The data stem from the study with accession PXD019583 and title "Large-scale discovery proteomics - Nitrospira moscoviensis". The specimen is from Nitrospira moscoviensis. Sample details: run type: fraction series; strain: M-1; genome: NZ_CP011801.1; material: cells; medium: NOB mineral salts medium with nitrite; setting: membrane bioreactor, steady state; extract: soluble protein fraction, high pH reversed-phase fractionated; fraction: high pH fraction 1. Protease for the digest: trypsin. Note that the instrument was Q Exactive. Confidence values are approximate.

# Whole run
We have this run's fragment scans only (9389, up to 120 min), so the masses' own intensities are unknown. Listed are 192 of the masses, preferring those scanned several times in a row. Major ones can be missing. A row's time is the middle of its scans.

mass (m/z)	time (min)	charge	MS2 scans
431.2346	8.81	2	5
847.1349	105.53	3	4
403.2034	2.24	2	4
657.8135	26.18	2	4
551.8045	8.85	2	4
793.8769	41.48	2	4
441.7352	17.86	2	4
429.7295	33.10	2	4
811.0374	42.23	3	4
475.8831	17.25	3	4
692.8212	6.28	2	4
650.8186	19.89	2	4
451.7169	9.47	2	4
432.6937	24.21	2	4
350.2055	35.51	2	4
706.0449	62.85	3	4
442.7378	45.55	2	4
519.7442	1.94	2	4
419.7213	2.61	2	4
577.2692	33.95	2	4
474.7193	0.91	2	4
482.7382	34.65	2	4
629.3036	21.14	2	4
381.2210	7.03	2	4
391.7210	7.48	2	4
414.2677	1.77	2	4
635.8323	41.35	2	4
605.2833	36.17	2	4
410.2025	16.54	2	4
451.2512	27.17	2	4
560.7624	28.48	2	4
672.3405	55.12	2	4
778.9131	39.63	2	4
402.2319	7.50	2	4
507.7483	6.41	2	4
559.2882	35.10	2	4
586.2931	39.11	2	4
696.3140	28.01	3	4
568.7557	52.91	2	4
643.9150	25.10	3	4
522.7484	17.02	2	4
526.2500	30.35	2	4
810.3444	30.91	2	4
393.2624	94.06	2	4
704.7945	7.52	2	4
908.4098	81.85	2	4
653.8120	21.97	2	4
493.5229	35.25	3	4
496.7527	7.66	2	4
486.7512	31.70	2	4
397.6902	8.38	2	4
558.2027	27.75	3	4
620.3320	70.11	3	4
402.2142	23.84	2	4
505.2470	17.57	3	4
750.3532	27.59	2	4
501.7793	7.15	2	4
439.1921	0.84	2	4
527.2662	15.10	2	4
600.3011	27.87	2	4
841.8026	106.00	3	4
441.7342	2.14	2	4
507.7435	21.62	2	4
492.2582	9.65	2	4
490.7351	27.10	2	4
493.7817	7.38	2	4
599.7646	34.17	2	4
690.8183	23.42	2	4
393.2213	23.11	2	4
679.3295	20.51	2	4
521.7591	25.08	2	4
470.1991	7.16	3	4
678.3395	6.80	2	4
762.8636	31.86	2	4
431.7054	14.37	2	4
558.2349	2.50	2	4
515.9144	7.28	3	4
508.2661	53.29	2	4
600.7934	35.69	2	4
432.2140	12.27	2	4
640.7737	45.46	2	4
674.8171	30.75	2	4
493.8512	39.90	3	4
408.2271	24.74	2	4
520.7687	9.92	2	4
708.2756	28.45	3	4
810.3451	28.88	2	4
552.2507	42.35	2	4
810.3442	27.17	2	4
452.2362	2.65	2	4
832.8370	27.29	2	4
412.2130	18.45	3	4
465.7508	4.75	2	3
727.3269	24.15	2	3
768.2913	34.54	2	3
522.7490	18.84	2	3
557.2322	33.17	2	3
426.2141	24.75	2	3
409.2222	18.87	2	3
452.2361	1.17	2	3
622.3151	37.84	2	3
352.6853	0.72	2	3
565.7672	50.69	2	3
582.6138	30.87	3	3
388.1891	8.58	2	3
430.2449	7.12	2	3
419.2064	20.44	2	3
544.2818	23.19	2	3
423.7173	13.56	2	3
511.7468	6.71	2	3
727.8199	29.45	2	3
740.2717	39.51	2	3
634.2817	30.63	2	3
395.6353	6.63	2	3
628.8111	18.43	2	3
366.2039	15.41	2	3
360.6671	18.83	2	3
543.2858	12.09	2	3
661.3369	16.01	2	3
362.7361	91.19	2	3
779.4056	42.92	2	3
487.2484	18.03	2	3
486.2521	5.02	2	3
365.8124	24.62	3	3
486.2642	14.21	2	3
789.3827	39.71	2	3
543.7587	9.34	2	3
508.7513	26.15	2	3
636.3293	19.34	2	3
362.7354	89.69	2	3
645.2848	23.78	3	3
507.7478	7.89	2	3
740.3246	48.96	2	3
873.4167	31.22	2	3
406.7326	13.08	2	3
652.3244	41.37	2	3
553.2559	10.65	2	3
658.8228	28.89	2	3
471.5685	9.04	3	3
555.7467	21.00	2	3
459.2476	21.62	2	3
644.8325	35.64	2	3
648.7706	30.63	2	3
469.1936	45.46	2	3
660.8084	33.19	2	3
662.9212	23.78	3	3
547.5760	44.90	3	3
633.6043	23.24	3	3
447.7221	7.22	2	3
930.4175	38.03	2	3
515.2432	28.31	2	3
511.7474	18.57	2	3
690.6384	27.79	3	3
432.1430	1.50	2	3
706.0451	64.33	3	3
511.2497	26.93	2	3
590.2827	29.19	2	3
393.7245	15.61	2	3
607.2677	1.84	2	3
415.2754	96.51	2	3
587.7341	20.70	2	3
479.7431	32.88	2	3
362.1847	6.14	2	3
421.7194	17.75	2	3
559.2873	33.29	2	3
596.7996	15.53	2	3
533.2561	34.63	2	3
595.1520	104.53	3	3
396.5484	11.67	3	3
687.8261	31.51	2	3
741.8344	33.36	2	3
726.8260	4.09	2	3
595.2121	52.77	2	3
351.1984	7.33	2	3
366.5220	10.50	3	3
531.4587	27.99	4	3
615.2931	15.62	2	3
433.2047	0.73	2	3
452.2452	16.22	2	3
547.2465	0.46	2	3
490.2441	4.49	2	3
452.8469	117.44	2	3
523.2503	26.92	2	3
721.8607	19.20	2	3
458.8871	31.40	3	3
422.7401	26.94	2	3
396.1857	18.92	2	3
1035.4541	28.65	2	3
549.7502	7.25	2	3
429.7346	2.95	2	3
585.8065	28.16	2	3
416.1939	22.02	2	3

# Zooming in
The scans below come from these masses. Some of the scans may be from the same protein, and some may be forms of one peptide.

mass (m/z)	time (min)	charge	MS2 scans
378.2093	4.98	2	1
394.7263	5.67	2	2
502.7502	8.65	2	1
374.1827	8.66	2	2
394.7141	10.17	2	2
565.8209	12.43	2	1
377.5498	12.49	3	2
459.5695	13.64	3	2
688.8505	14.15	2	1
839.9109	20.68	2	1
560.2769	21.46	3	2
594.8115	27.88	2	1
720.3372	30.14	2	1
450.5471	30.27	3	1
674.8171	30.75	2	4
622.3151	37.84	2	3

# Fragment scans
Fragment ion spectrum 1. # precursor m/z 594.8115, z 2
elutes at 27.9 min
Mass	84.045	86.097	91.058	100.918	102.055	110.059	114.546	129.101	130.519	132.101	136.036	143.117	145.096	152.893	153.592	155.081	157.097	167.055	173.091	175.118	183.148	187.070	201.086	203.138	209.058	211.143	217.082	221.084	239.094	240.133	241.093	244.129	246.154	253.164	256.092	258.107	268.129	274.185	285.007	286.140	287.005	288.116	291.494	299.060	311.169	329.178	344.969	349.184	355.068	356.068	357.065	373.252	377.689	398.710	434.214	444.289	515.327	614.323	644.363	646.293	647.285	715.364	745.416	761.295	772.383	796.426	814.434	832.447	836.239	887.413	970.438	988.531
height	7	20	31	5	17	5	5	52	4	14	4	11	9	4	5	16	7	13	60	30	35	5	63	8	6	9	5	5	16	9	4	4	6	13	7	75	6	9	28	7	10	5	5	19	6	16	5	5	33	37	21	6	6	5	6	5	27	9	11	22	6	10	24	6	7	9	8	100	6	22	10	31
Leading candidate: AEGVSTEAAVVR
ID confidence: 99%
Protein: Cation efflux system protein CzcA (czcA, A0A0K2GDU9)
Fragment assignments:
175.118 → y1
274.185 → y2
373.252 → y3
444.289 → y4
515.327 → y5
644.363 → y6
745.416 → y7
832.447 → y8
988.531 → y10
201.086 → b2
258.107 → b3
814.434 → y8-H2O
173.091 → a2
244.129 → GVS internal
268.129 → EGV-H2O internal
286.140 → EGV internal
84.045 → imm. E-H2O
102.055 → imm. E

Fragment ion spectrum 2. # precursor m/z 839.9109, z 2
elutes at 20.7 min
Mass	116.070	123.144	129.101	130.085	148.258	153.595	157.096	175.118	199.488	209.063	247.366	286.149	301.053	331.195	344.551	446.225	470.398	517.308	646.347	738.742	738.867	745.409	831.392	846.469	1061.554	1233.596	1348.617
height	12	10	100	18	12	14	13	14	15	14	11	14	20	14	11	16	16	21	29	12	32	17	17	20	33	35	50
Leading candidate: TTKDGDSQTVETLQR
ID confidence: 99%
Protein: Outer membrane lipoprotein BamD-like domain-containing protein (NITMOv2_2231, A0A0K2GDF4)
Fragment assignments:
175.118 → y1
517.308 → y4
646.347 → y5
745.409 → y6
846.469 → y7
1061.554 → y9
1233.596 → y11
1348.617 → y12
738.867 → y13++
331.195 → b3
446.225 → b4
286.149 → y2-NH3
831.392 → prec-NH3++

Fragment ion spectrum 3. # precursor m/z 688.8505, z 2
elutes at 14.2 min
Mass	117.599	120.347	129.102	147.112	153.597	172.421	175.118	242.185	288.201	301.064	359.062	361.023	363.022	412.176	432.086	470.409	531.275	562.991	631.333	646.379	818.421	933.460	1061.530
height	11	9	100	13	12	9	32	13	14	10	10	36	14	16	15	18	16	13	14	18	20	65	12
Leading candidate: DSLKN[Deamidated]GDKTEIR
ID confidence: 99%
Protein: Integration host factor (IHF), DNA-binding protein, beta subunit (ihfB, A0A0K2G866)
Fragment assignments:
175.118 → y1
288.201 → y2
646.379 → y5
818.421 → y7
933.460 → y8
1061.530 → y9
531.275 → y9++
631.333 → y11++

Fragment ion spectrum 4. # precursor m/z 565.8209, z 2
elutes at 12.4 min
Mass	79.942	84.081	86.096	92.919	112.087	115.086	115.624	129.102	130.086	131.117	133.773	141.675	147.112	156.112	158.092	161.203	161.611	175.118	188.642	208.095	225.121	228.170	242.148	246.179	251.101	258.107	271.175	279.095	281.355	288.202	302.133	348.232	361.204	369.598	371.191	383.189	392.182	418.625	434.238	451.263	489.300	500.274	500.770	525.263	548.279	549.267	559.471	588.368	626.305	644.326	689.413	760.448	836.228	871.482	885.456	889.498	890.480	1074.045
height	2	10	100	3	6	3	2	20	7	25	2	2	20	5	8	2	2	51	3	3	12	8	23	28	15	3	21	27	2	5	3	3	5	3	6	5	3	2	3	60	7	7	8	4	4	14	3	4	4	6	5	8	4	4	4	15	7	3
Leading candidate: IQEATVKDVK
ID confidence: 99%
Protein: Putative nitrite oxidoreductase, membrane subunit (NITMOv2_0740, A0A0K2G877)
Fragment assignments:
147.112 → y1
246.179 → y2
361.204 → y3
489.300 → y4
588.368 → y5
689.413 → y6
760.448 → y7
889.498 → y8
242.148 → b2
371.191 → b3
885.456 → b8
129.102 → y1-H2O
130.086 → y1-NH3
228.170 → y2-H2O
871.482 → y8-H2O
500.274 → y9-H2O++
500.770 → y9-NH3++
225.121 → b2-NH3
525.263 → b5-H2O
258.107 → QE internal
302.133 → EAT internal
84.081 → imm. K-NH3
86.096 → imm. L/I

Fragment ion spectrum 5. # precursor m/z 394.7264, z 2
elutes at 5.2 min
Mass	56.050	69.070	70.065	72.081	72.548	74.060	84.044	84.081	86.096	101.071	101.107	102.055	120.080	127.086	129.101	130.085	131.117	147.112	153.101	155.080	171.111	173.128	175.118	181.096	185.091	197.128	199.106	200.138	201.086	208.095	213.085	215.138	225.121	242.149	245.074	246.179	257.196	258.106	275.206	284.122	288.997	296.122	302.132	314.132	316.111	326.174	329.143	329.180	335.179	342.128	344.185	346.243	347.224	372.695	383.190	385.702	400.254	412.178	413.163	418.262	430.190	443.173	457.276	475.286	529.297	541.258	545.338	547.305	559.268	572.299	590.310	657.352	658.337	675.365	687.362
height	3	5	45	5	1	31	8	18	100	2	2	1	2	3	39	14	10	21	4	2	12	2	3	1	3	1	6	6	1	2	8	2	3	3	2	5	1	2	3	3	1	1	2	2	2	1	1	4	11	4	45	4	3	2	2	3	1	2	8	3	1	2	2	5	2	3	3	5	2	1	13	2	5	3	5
Compared with scan 4, the neutral mass is about 342.19 Da lighter. Recurring here: that scan's b2, y1 and y2. Shifted by that mass: scan 4's y6 to 347.224 (y3 here), y7 to 418.262 (y4 here), y8 to 547.305 (y5 here).
Leading candidate: IQEATVK
ID confidence: 99%
Protein: Putative nitrite oxidoreductase, membrane subunit (NITMOv2_0740, A0A0K2G877)
Fragment assignments:
147.112 → y1
246.179 → y2
347.224 → y3
418.262 → y4
547.305 → y5
675.365 → y6
242.149 → b2
129.101 → y1-H2O
130.085 → y1-NH3
400.254 → y4-H2O
529.297 → y5-H2O
657.352 → y6-H2O
658.337 → y6-NH3
329.180 → y6-H2O++
225.121 → b2-NH3
284.122 → EAT-H2O internal
302.132 → EAT internal
329.143 → QEA internal
430.190 → QEAT internal
72.081 → imm. V
74.060 → imm. T
84.044 → imm. E-H2O
84.081 → imm. K-NH3
86.096 → imm. L/I
101.071 → imm. Q
101.107 → imm. K
102.055 → imm. E

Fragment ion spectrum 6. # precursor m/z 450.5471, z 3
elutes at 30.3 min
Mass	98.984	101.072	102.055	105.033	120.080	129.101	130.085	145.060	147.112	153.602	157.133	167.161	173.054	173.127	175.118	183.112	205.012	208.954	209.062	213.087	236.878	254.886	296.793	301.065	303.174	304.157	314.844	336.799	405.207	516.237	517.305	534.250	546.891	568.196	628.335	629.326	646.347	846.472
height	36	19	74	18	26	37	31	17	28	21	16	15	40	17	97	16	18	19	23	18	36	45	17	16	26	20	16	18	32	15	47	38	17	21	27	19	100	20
Leading candidate: DGDSQTVETLQR with an M+1 precursor
ID confidence: 99%
Protein: Outer membrane lipoprotein BamD-like domain-containing protein (NITMOv2_2231, A0A0K2GDF4)
Fragment assignments:
175.118 → y1
303.174 → y2
517.305 → y4
646.347 → y5
173.054 → b2
628.335 → y5-H2O
629.326 → y5-NH3
145.060 → a2
101.072 → imm. Q
102.055 → imm. E

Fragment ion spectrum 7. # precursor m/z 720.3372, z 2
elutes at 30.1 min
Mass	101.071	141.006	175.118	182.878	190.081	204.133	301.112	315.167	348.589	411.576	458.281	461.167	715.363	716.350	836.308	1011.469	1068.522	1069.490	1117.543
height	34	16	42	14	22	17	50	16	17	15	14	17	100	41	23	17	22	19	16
Leading candidate: DGQAGPAQPGDLEGK
ID confidence: 90%
Protein: Cytochrome c-type biogenesis protein H Ig-like domain-containing protein (NITMOv2_1744, A0A0K2GBB5)
Fragment assignments:
204.133 → y2
715.363 → y7
1068.522 → y11
301.112 → b3
315.167 → y3-H2O
101.071 → imm. Q

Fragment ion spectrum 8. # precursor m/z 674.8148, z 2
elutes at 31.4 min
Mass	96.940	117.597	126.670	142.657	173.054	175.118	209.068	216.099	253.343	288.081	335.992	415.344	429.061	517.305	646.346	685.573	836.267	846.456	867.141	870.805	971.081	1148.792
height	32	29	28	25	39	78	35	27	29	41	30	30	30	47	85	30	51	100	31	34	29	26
Relative to scan 2, the neutral mass is about 330.19 Da lighter. Recurring here: scan 2's y1, y4, y5 and y7.
Leading candidate: DGDSQTVETLQR
ID confidence: 99%
Protein: Outer membrane lipoprotein BamD-like domain-containing protein (NITMOv2_2231, A0A0K2GDF4)
Fragment assignments:
175.118 → y1
517.305 → y4
646.346 → y5
846.456 → y7
173.054 → b2
288.081 → b3

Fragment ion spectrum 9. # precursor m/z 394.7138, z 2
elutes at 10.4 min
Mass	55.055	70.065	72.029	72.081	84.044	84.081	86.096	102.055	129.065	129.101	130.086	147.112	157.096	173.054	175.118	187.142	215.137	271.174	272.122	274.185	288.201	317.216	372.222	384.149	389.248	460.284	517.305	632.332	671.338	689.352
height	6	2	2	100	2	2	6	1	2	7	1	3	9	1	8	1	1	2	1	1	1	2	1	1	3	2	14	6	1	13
Leading candidate: VGDGATIR
ID confidence: 99%
Protein: HEAT repeat domain-containing protein (NITMOv2_4495, A0A0K2GJ17)
Fragment assignments:
175.118 → y1
288.201 → y2
389.248 → y3
460.284 → y4
517.305 → y5
632.332 → y6
689.352 → y7
157.096 → b2
272.122 → b3
271.174 → y2-NH3
372.222 → y3-NH3
671.338 → y7-H2O
129.101 → a2
129.065 → GA internal
173.054 → GD internal
187.142 → TI-CO internal
215.137 → TI internal
72.081 → imm. V
86.096 → imm. L/I

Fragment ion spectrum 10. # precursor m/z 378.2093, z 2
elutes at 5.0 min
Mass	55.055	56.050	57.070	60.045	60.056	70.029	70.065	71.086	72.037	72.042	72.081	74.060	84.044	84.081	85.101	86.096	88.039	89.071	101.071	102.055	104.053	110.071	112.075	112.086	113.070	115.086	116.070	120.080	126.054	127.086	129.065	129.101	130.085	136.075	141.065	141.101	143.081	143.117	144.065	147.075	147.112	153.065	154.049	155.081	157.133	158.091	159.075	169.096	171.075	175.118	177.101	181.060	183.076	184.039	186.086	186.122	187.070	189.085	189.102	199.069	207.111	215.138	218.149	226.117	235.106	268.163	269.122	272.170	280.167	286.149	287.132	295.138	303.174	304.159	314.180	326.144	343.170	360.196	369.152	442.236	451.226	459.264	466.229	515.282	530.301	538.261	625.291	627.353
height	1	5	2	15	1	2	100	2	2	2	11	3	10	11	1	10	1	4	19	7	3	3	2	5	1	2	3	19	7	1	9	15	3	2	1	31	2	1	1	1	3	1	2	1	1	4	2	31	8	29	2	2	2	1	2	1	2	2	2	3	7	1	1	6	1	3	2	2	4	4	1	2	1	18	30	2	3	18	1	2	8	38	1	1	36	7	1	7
Leading candidate: GAPAVGQR
ID confidence: 99%
Protein: RCK C-terminal domain-containing protein (NITMOv2_2059, A0A0K2GBZ5)
Fragment assignments:
175.118 → y1
303.174 → y2
360.196 → y3
459.264 → y4
530.301 → y5
627.353 → y6
314.180 → y6++
129.065 → b2
226.117 → b3
158.091 → y1-NH3
286.149 → y2-NH3
343.170 → y3-NH3
442.236 → y4-NH3
101.071 → a2
141.101 → AP-CO internal
169.096 → AP internal
186.086 → GQ internal
268.163 → PAV internal
70.065 → imm. P
72.081 → imm. V
84.044 → imm. Q-NH3
112.086 → imm. R-NH3

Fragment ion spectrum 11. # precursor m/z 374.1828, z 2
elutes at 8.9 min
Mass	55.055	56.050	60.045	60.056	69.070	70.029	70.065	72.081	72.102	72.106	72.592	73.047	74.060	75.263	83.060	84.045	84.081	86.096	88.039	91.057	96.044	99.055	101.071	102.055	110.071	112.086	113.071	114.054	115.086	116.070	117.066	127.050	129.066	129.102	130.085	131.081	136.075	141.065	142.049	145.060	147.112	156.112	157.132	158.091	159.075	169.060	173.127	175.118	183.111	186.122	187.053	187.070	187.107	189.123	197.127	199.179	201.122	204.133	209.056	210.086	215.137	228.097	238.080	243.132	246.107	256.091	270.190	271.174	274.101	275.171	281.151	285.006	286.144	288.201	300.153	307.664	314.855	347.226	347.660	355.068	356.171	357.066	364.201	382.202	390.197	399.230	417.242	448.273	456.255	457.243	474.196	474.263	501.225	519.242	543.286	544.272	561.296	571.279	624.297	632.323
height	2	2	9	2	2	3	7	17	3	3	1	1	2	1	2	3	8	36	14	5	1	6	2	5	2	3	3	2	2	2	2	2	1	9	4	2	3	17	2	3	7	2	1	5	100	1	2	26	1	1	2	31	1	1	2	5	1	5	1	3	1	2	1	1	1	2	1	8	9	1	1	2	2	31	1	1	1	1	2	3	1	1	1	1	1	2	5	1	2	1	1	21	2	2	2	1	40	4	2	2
Leading candidate: DASGELR
ID confidence: 95%
Protein: Putative nitrite oxidoreductase, membrane subunit (NITMOv2_0740, A0A0K2G877)
Fragment assignments:
175.118 → y1
288.201 → y2
417.242 → y3
474.263 → y4
561.296 → y5
281.151 → y5++
187.070 → b2
274.101 → b3
158.091 → y1-NH3
270.190 → y2-H2O
271.174 → y2-NH3
399.230 → y3-H2O
456.255 → y4-H2O
543.286 → y5-H2O
544.272 → y5-NH3
307.664 → y6-H2O++
169.060 → b2-H2O
256.091 → b3-H2O
88.039 → a1
159.075 → a2
246.107 → a3
117.066 → SG-CO internal
127.050 → SG-H2O internal
145.060 → SG internal
215.137 → EL-CO internal
243.132 → EL internal
300.153 → GEL internal
60.045 → imm. S
84.045 → imm. E-H2O
86.096 → imm. L/I
102.055 → imm. E
112.086 → imm. R-NH3

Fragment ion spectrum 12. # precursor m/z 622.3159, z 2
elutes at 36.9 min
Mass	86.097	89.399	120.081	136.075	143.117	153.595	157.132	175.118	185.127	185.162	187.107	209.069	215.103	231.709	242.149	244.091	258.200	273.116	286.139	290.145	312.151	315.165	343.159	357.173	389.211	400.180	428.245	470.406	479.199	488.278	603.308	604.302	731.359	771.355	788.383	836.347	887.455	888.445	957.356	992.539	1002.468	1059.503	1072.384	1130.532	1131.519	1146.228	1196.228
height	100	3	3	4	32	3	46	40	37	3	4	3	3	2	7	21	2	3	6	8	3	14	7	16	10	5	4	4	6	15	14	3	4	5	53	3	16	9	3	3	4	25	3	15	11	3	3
Leading candidate: IAGDVGQDVVDR
ID confidence: 99%
Protein: RCK C-terminal domain-containing protein (NITMOv2_2059, A0A0K2GBZ5)
Fragment assignments:
175.118 → y1
290.145 → y2
389.211 → y3
488.278 → y4
603.308 → y5
731.359 → y6
788.383 → y7
887.455 → y8
1002.468 → y9
1059.503 → y10
1130.532 → y11
185.127 → b2
242.149 → b3
357.173 → b4
273.116 → y2-NH3
771.355 → y7-NH3
157.132 → a2
187.107 → DV-CO internal
215.103 → DV internal
244.091 → QD internal
343.159 → QDV internal
400.180 → DVGQ internal
86.097 → imm. L/I

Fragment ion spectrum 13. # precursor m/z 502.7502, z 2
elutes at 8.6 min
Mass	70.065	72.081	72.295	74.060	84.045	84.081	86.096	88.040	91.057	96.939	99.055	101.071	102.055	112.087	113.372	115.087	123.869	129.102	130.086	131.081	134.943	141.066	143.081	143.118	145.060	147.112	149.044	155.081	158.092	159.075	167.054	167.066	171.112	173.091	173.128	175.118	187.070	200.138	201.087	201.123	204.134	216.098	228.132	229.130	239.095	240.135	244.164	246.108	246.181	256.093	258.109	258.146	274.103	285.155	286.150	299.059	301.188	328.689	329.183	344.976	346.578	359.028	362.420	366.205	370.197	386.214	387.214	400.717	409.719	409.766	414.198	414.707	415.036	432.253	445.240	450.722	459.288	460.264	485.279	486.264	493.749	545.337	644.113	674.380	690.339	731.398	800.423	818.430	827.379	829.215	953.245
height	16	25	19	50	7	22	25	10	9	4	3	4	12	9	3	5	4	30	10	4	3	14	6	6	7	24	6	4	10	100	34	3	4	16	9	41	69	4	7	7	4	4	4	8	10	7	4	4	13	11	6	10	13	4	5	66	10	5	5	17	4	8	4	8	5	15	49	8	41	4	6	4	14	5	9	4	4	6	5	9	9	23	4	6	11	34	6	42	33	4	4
Compared with scan 11, this peptide measures about 257.13 Da heavier. Recurring here: scan 11's b2 and b3. Moved by the same mass: that scan's y1 to 432.253 (y3 here), y2 to 545.337 (y4 here), y3 to 674.380 (y5 here), y4 to 731.398 (y6 here), y5 to 818.430 (y7 here).
Leading candidate: DASGELREK
ID confidence: 99%
Protein: Putative nitrite oxidoreductase, membrane subunit (NITMOv2_0740, A0A0K2G877)
Fragment assignments:
147.112 → y1
432.253 → y3
545.337 → y4
674.380 → y5
731.398 → y6
366.205 → y6++
818.430 → y7
409.719 → y7++
445.240 → y8++
187.070 → b2
274.103 → b3
129.102 → y1-H2O
130.086 → y1-NH3
258.146 → y2-H2O
328.689 → y5-H2O++
329.183 → y5-NH3++
800.423 → y7-H2O
400.717 → y7-H2O++
256.093 → b3-H2O
88.040 → a1
159.075 → a2
246.108 → a3
493.749 → prec-H2O++
216.098 → ASG internal
84.045 → imm. E-H2O
84.081 → imm. K-NH3
86.096 → imm. L/I
102.055 → imm. E
112.087 → imm. R-NH3

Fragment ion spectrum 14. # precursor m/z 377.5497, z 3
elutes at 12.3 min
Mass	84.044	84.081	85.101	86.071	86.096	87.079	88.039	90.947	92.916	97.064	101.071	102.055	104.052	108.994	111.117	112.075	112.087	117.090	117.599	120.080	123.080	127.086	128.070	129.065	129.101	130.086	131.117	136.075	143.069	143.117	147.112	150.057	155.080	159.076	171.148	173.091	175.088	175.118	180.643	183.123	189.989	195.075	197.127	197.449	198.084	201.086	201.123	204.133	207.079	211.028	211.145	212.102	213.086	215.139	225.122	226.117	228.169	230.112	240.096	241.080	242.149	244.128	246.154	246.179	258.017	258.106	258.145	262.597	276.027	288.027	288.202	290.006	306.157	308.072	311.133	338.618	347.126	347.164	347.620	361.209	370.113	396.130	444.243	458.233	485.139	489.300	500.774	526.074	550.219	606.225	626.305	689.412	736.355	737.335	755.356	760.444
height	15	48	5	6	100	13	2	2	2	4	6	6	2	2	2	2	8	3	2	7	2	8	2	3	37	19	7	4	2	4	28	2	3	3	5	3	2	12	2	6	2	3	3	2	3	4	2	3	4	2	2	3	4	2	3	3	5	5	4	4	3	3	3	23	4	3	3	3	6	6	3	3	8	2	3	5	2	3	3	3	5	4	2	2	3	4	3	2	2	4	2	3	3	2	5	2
The same neutral mass as scan 4, at another charge and at about the same time. Shared peaks include that scan's b2, y1, y2, y3, y4, y6 and y7.
Leading candidate: IQEATVKDVK
ID confidence: 99%
Protein: Putative nitrite oxidoreductase, membrane subunit (NITMOv2_0740, A0A0K2G877)
Fragment assignments:
147.112 → y1
246.179 → y2
361.209 → y3
489.300 → y4
689.412 → y6
760.444 → y7
242.149 → b2
129.101 → y1-H2O
130.086 → y1-NH3
228.169 → y2-H2O
500.774 → y9-NH3++
225.122 → b2-NH3
444.243 → TVKD internal
84.044 → imm. E-H2O
84.081 → imm. K-NH3
86.096 → imm. L/I
88.039 → imm. D
101.071 → imm. Q
102.055 → imm. E

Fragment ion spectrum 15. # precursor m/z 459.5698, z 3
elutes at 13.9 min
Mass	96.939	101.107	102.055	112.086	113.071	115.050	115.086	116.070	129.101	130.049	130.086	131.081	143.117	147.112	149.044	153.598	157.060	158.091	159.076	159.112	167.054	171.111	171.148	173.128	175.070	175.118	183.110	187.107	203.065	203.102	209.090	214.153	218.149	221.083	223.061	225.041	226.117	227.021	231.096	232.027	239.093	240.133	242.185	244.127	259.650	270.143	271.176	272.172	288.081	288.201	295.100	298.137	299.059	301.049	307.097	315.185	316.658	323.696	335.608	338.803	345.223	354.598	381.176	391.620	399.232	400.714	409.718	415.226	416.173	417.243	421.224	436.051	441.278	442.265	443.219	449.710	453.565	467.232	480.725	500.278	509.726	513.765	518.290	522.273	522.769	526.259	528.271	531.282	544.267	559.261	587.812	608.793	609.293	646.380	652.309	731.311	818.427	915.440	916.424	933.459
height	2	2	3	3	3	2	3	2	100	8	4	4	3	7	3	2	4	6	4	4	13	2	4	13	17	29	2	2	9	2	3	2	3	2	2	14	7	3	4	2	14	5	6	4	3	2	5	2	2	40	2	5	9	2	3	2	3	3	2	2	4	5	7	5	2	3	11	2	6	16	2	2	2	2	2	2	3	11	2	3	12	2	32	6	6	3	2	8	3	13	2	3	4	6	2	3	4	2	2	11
The same neutral mass as scan 3, at another charge and at about the same time. Shared peaks include that scan's y1, y2, y5, y7, y8 and y9++.
Leading candidate: DSLKN[Deamidated]GDKTEIR
ID confidence: 99%
Protein: Integration host factor (IHF), DNA-binding protein, beta subunit (ihfB, A0A0K2G866)
Fragment assignments:
175.118 → y1
288.201 → y2
417.243 → y3
518.290 → y4
259.650 → y4++
646.380 → y5
323.696 → y5++
818.427 → y7
409.718 → y7++
933.459 → y8
467.232 → y8++
531.282 → y9++
421.224 → y11+++
203.065 → b2
731.311 → b7
158.091 → y1-NH3
271.176 → y2-NH3
399.232 → y3-H2O
500.278 → y4-H2O
315.185 → y5-NH3++
400.714 → y7-H2O++
915.440 → y8-H2O
916.424 → y8-NH3
522.273 → y9-H2O++
522.769 → y9-NH3++
298.137 → b3-H2O
175.070 → a2
453.565 → prec-H2O+++
288.081 → N[Deamidated]GD internal
416.173 → KN[Deamidated]GD internal
101.107 → imm. K
102.055 → imm. E
112.086 → imm. R-NH3

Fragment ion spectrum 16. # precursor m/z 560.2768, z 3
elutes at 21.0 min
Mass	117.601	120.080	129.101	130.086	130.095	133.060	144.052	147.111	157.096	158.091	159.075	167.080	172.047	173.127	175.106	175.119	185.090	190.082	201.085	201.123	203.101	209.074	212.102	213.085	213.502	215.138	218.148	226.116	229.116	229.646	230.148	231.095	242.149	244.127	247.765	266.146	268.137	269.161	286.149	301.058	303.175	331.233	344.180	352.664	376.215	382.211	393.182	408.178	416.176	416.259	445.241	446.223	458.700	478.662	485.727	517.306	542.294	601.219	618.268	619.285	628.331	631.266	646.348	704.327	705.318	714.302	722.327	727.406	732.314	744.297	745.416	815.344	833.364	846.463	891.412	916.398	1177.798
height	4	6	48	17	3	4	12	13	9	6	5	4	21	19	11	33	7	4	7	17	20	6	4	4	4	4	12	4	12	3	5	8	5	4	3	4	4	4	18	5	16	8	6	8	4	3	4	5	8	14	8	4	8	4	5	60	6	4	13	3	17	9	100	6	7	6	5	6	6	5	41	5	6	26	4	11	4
The same neutral mass as scan 2, in a different charge state and at about the same time. The peaks in common include scan 2's b4, y1, y4, y5, y6 and y7.
Leading candidate: TTKDGDSQTVETLQR
ID confidence: 99%
Protein: Outer membrane lipoprotein BamD-like domain-containing protein (NITMOv2_2231, A0A0K2GDF4)
Fragment assignments:
175.119 → y1
303.175 → y2
416.259 → y3
517.306 → y4
646.348 → y5
745.416 → y6
846.463 → y7
203.101 → b2
446.223 → b4
618.268 → b6
833.364 → b8
158.091 → y1-NH3
286.149 → y2-NH3
727.406 → y6-H2O
185.090 → b2-H2O
157.096 → b3-H2O++
815.344 → b8-H2O
408.178 → b8-H2O++
916.398 → b9-H2O
458.700 → b9-H2O++
175.106 → a2
173.127 → TV-CO internal
201.123 → TV internal
213.085 → ET-H2O internal
215.138 → TL internal
229.116 → VE internal
230.148 → TK internal
231.095 → ET internal
242.149 → LQ internal
244.127 → KD internal
344.180 → ETL internal
416.176 → KDGD internal

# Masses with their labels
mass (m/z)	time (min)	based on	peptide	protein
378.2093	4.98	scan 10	GAPAVGQR	RCK C-terminal domain-containing protein (A0A0K2GBZ5)
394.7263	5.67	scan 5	IQEATVK	Putative nitrite oxidoreductase, membrane subunit (A0A0K2G877)
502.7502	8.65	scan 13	DASGELREK	Putative nitrite oxidoreductase, membrane subunit (A0A0K2G877)
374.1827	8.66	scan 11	DASGELR	Putative nitrite oxidoreductase, membrane subunit (A0A0K2G877)
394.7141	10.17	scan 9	VGDGATIR	HEAT repeat domain-containing protein (A0A0K2GJ17)
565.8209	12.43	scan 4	IQEATVKDVK	Putative nitrite oxidoreductase, membrane subunit (A0A0K2G877)
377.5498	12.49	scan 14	IQEATVKDVK	Putative nitrite oxidoreductase, membrane subunit (A0A0K2G877)
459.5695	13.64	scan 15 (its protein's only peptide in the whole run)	DSLKN[Deamidated]GDKTEIR	ihfB (rests on one peptide)
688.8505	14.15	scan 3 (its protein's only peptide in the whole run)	DSLKN[Deamidated]GDKTEIR	ihfB (rests on one peptide)
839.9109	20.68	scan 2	TTKDGDSQTVETLQR	Outer membrane lipoprotein BamD-like domain-containing protein (A0A0K2GDF4)
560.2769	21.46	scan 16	TTKDGDSQTVETLQR	Outer membrane lipoprotein BamD-like domain-containing protein (A0A0K2GDF4)
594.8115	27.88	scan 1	AEGVSTEAAVVR	czcA
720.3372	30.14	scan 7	DGQAGPAQPGDLEGK	Cytochrome c-type biogenesis protein H Ig-like domain-containing protein (A0A0K2GBB5)
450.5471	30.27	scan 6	DGDSQTVETLQR with an M+1 precursor	Outer membrane lipoprotein BamD-like domain-containing protein (A0A0K2GDF4)
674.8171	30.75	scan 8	DGDSQTVETLQR	Outer membrane lipoprotein BamD-like domain-containing protein (A0A0K2GDF4)
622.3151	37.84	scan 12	IAGDVGQDVVDR	RCK C-terminal domain-containing protein (A0A0K2GBZ5)

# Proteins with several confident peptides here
- Scans 2, 6, 8 and 16: 2 peptides of Outer membrane lipoprotein BamD-like domain-containing protein (NITMOv2_2231, A0A0K2GDF4). These scans cover residues 159-173 of its 254 residues.
- Scans 4, 5, 11, 13 and 14: 4 peptides of Putative nitrite oxidoreductase, membrane subunit (NITMOv2_0740, A0A0K2G877). These scans cover residues 79-88 and 221-229 of its 279 residues.
- Scans 10 and 12: 2 peptides of RCK C-terminal domain-containing protein (NITMOv2_2059, A0A0K2GBZ5). These scans cover residues 54-65 and 142-149 of its 215 residues.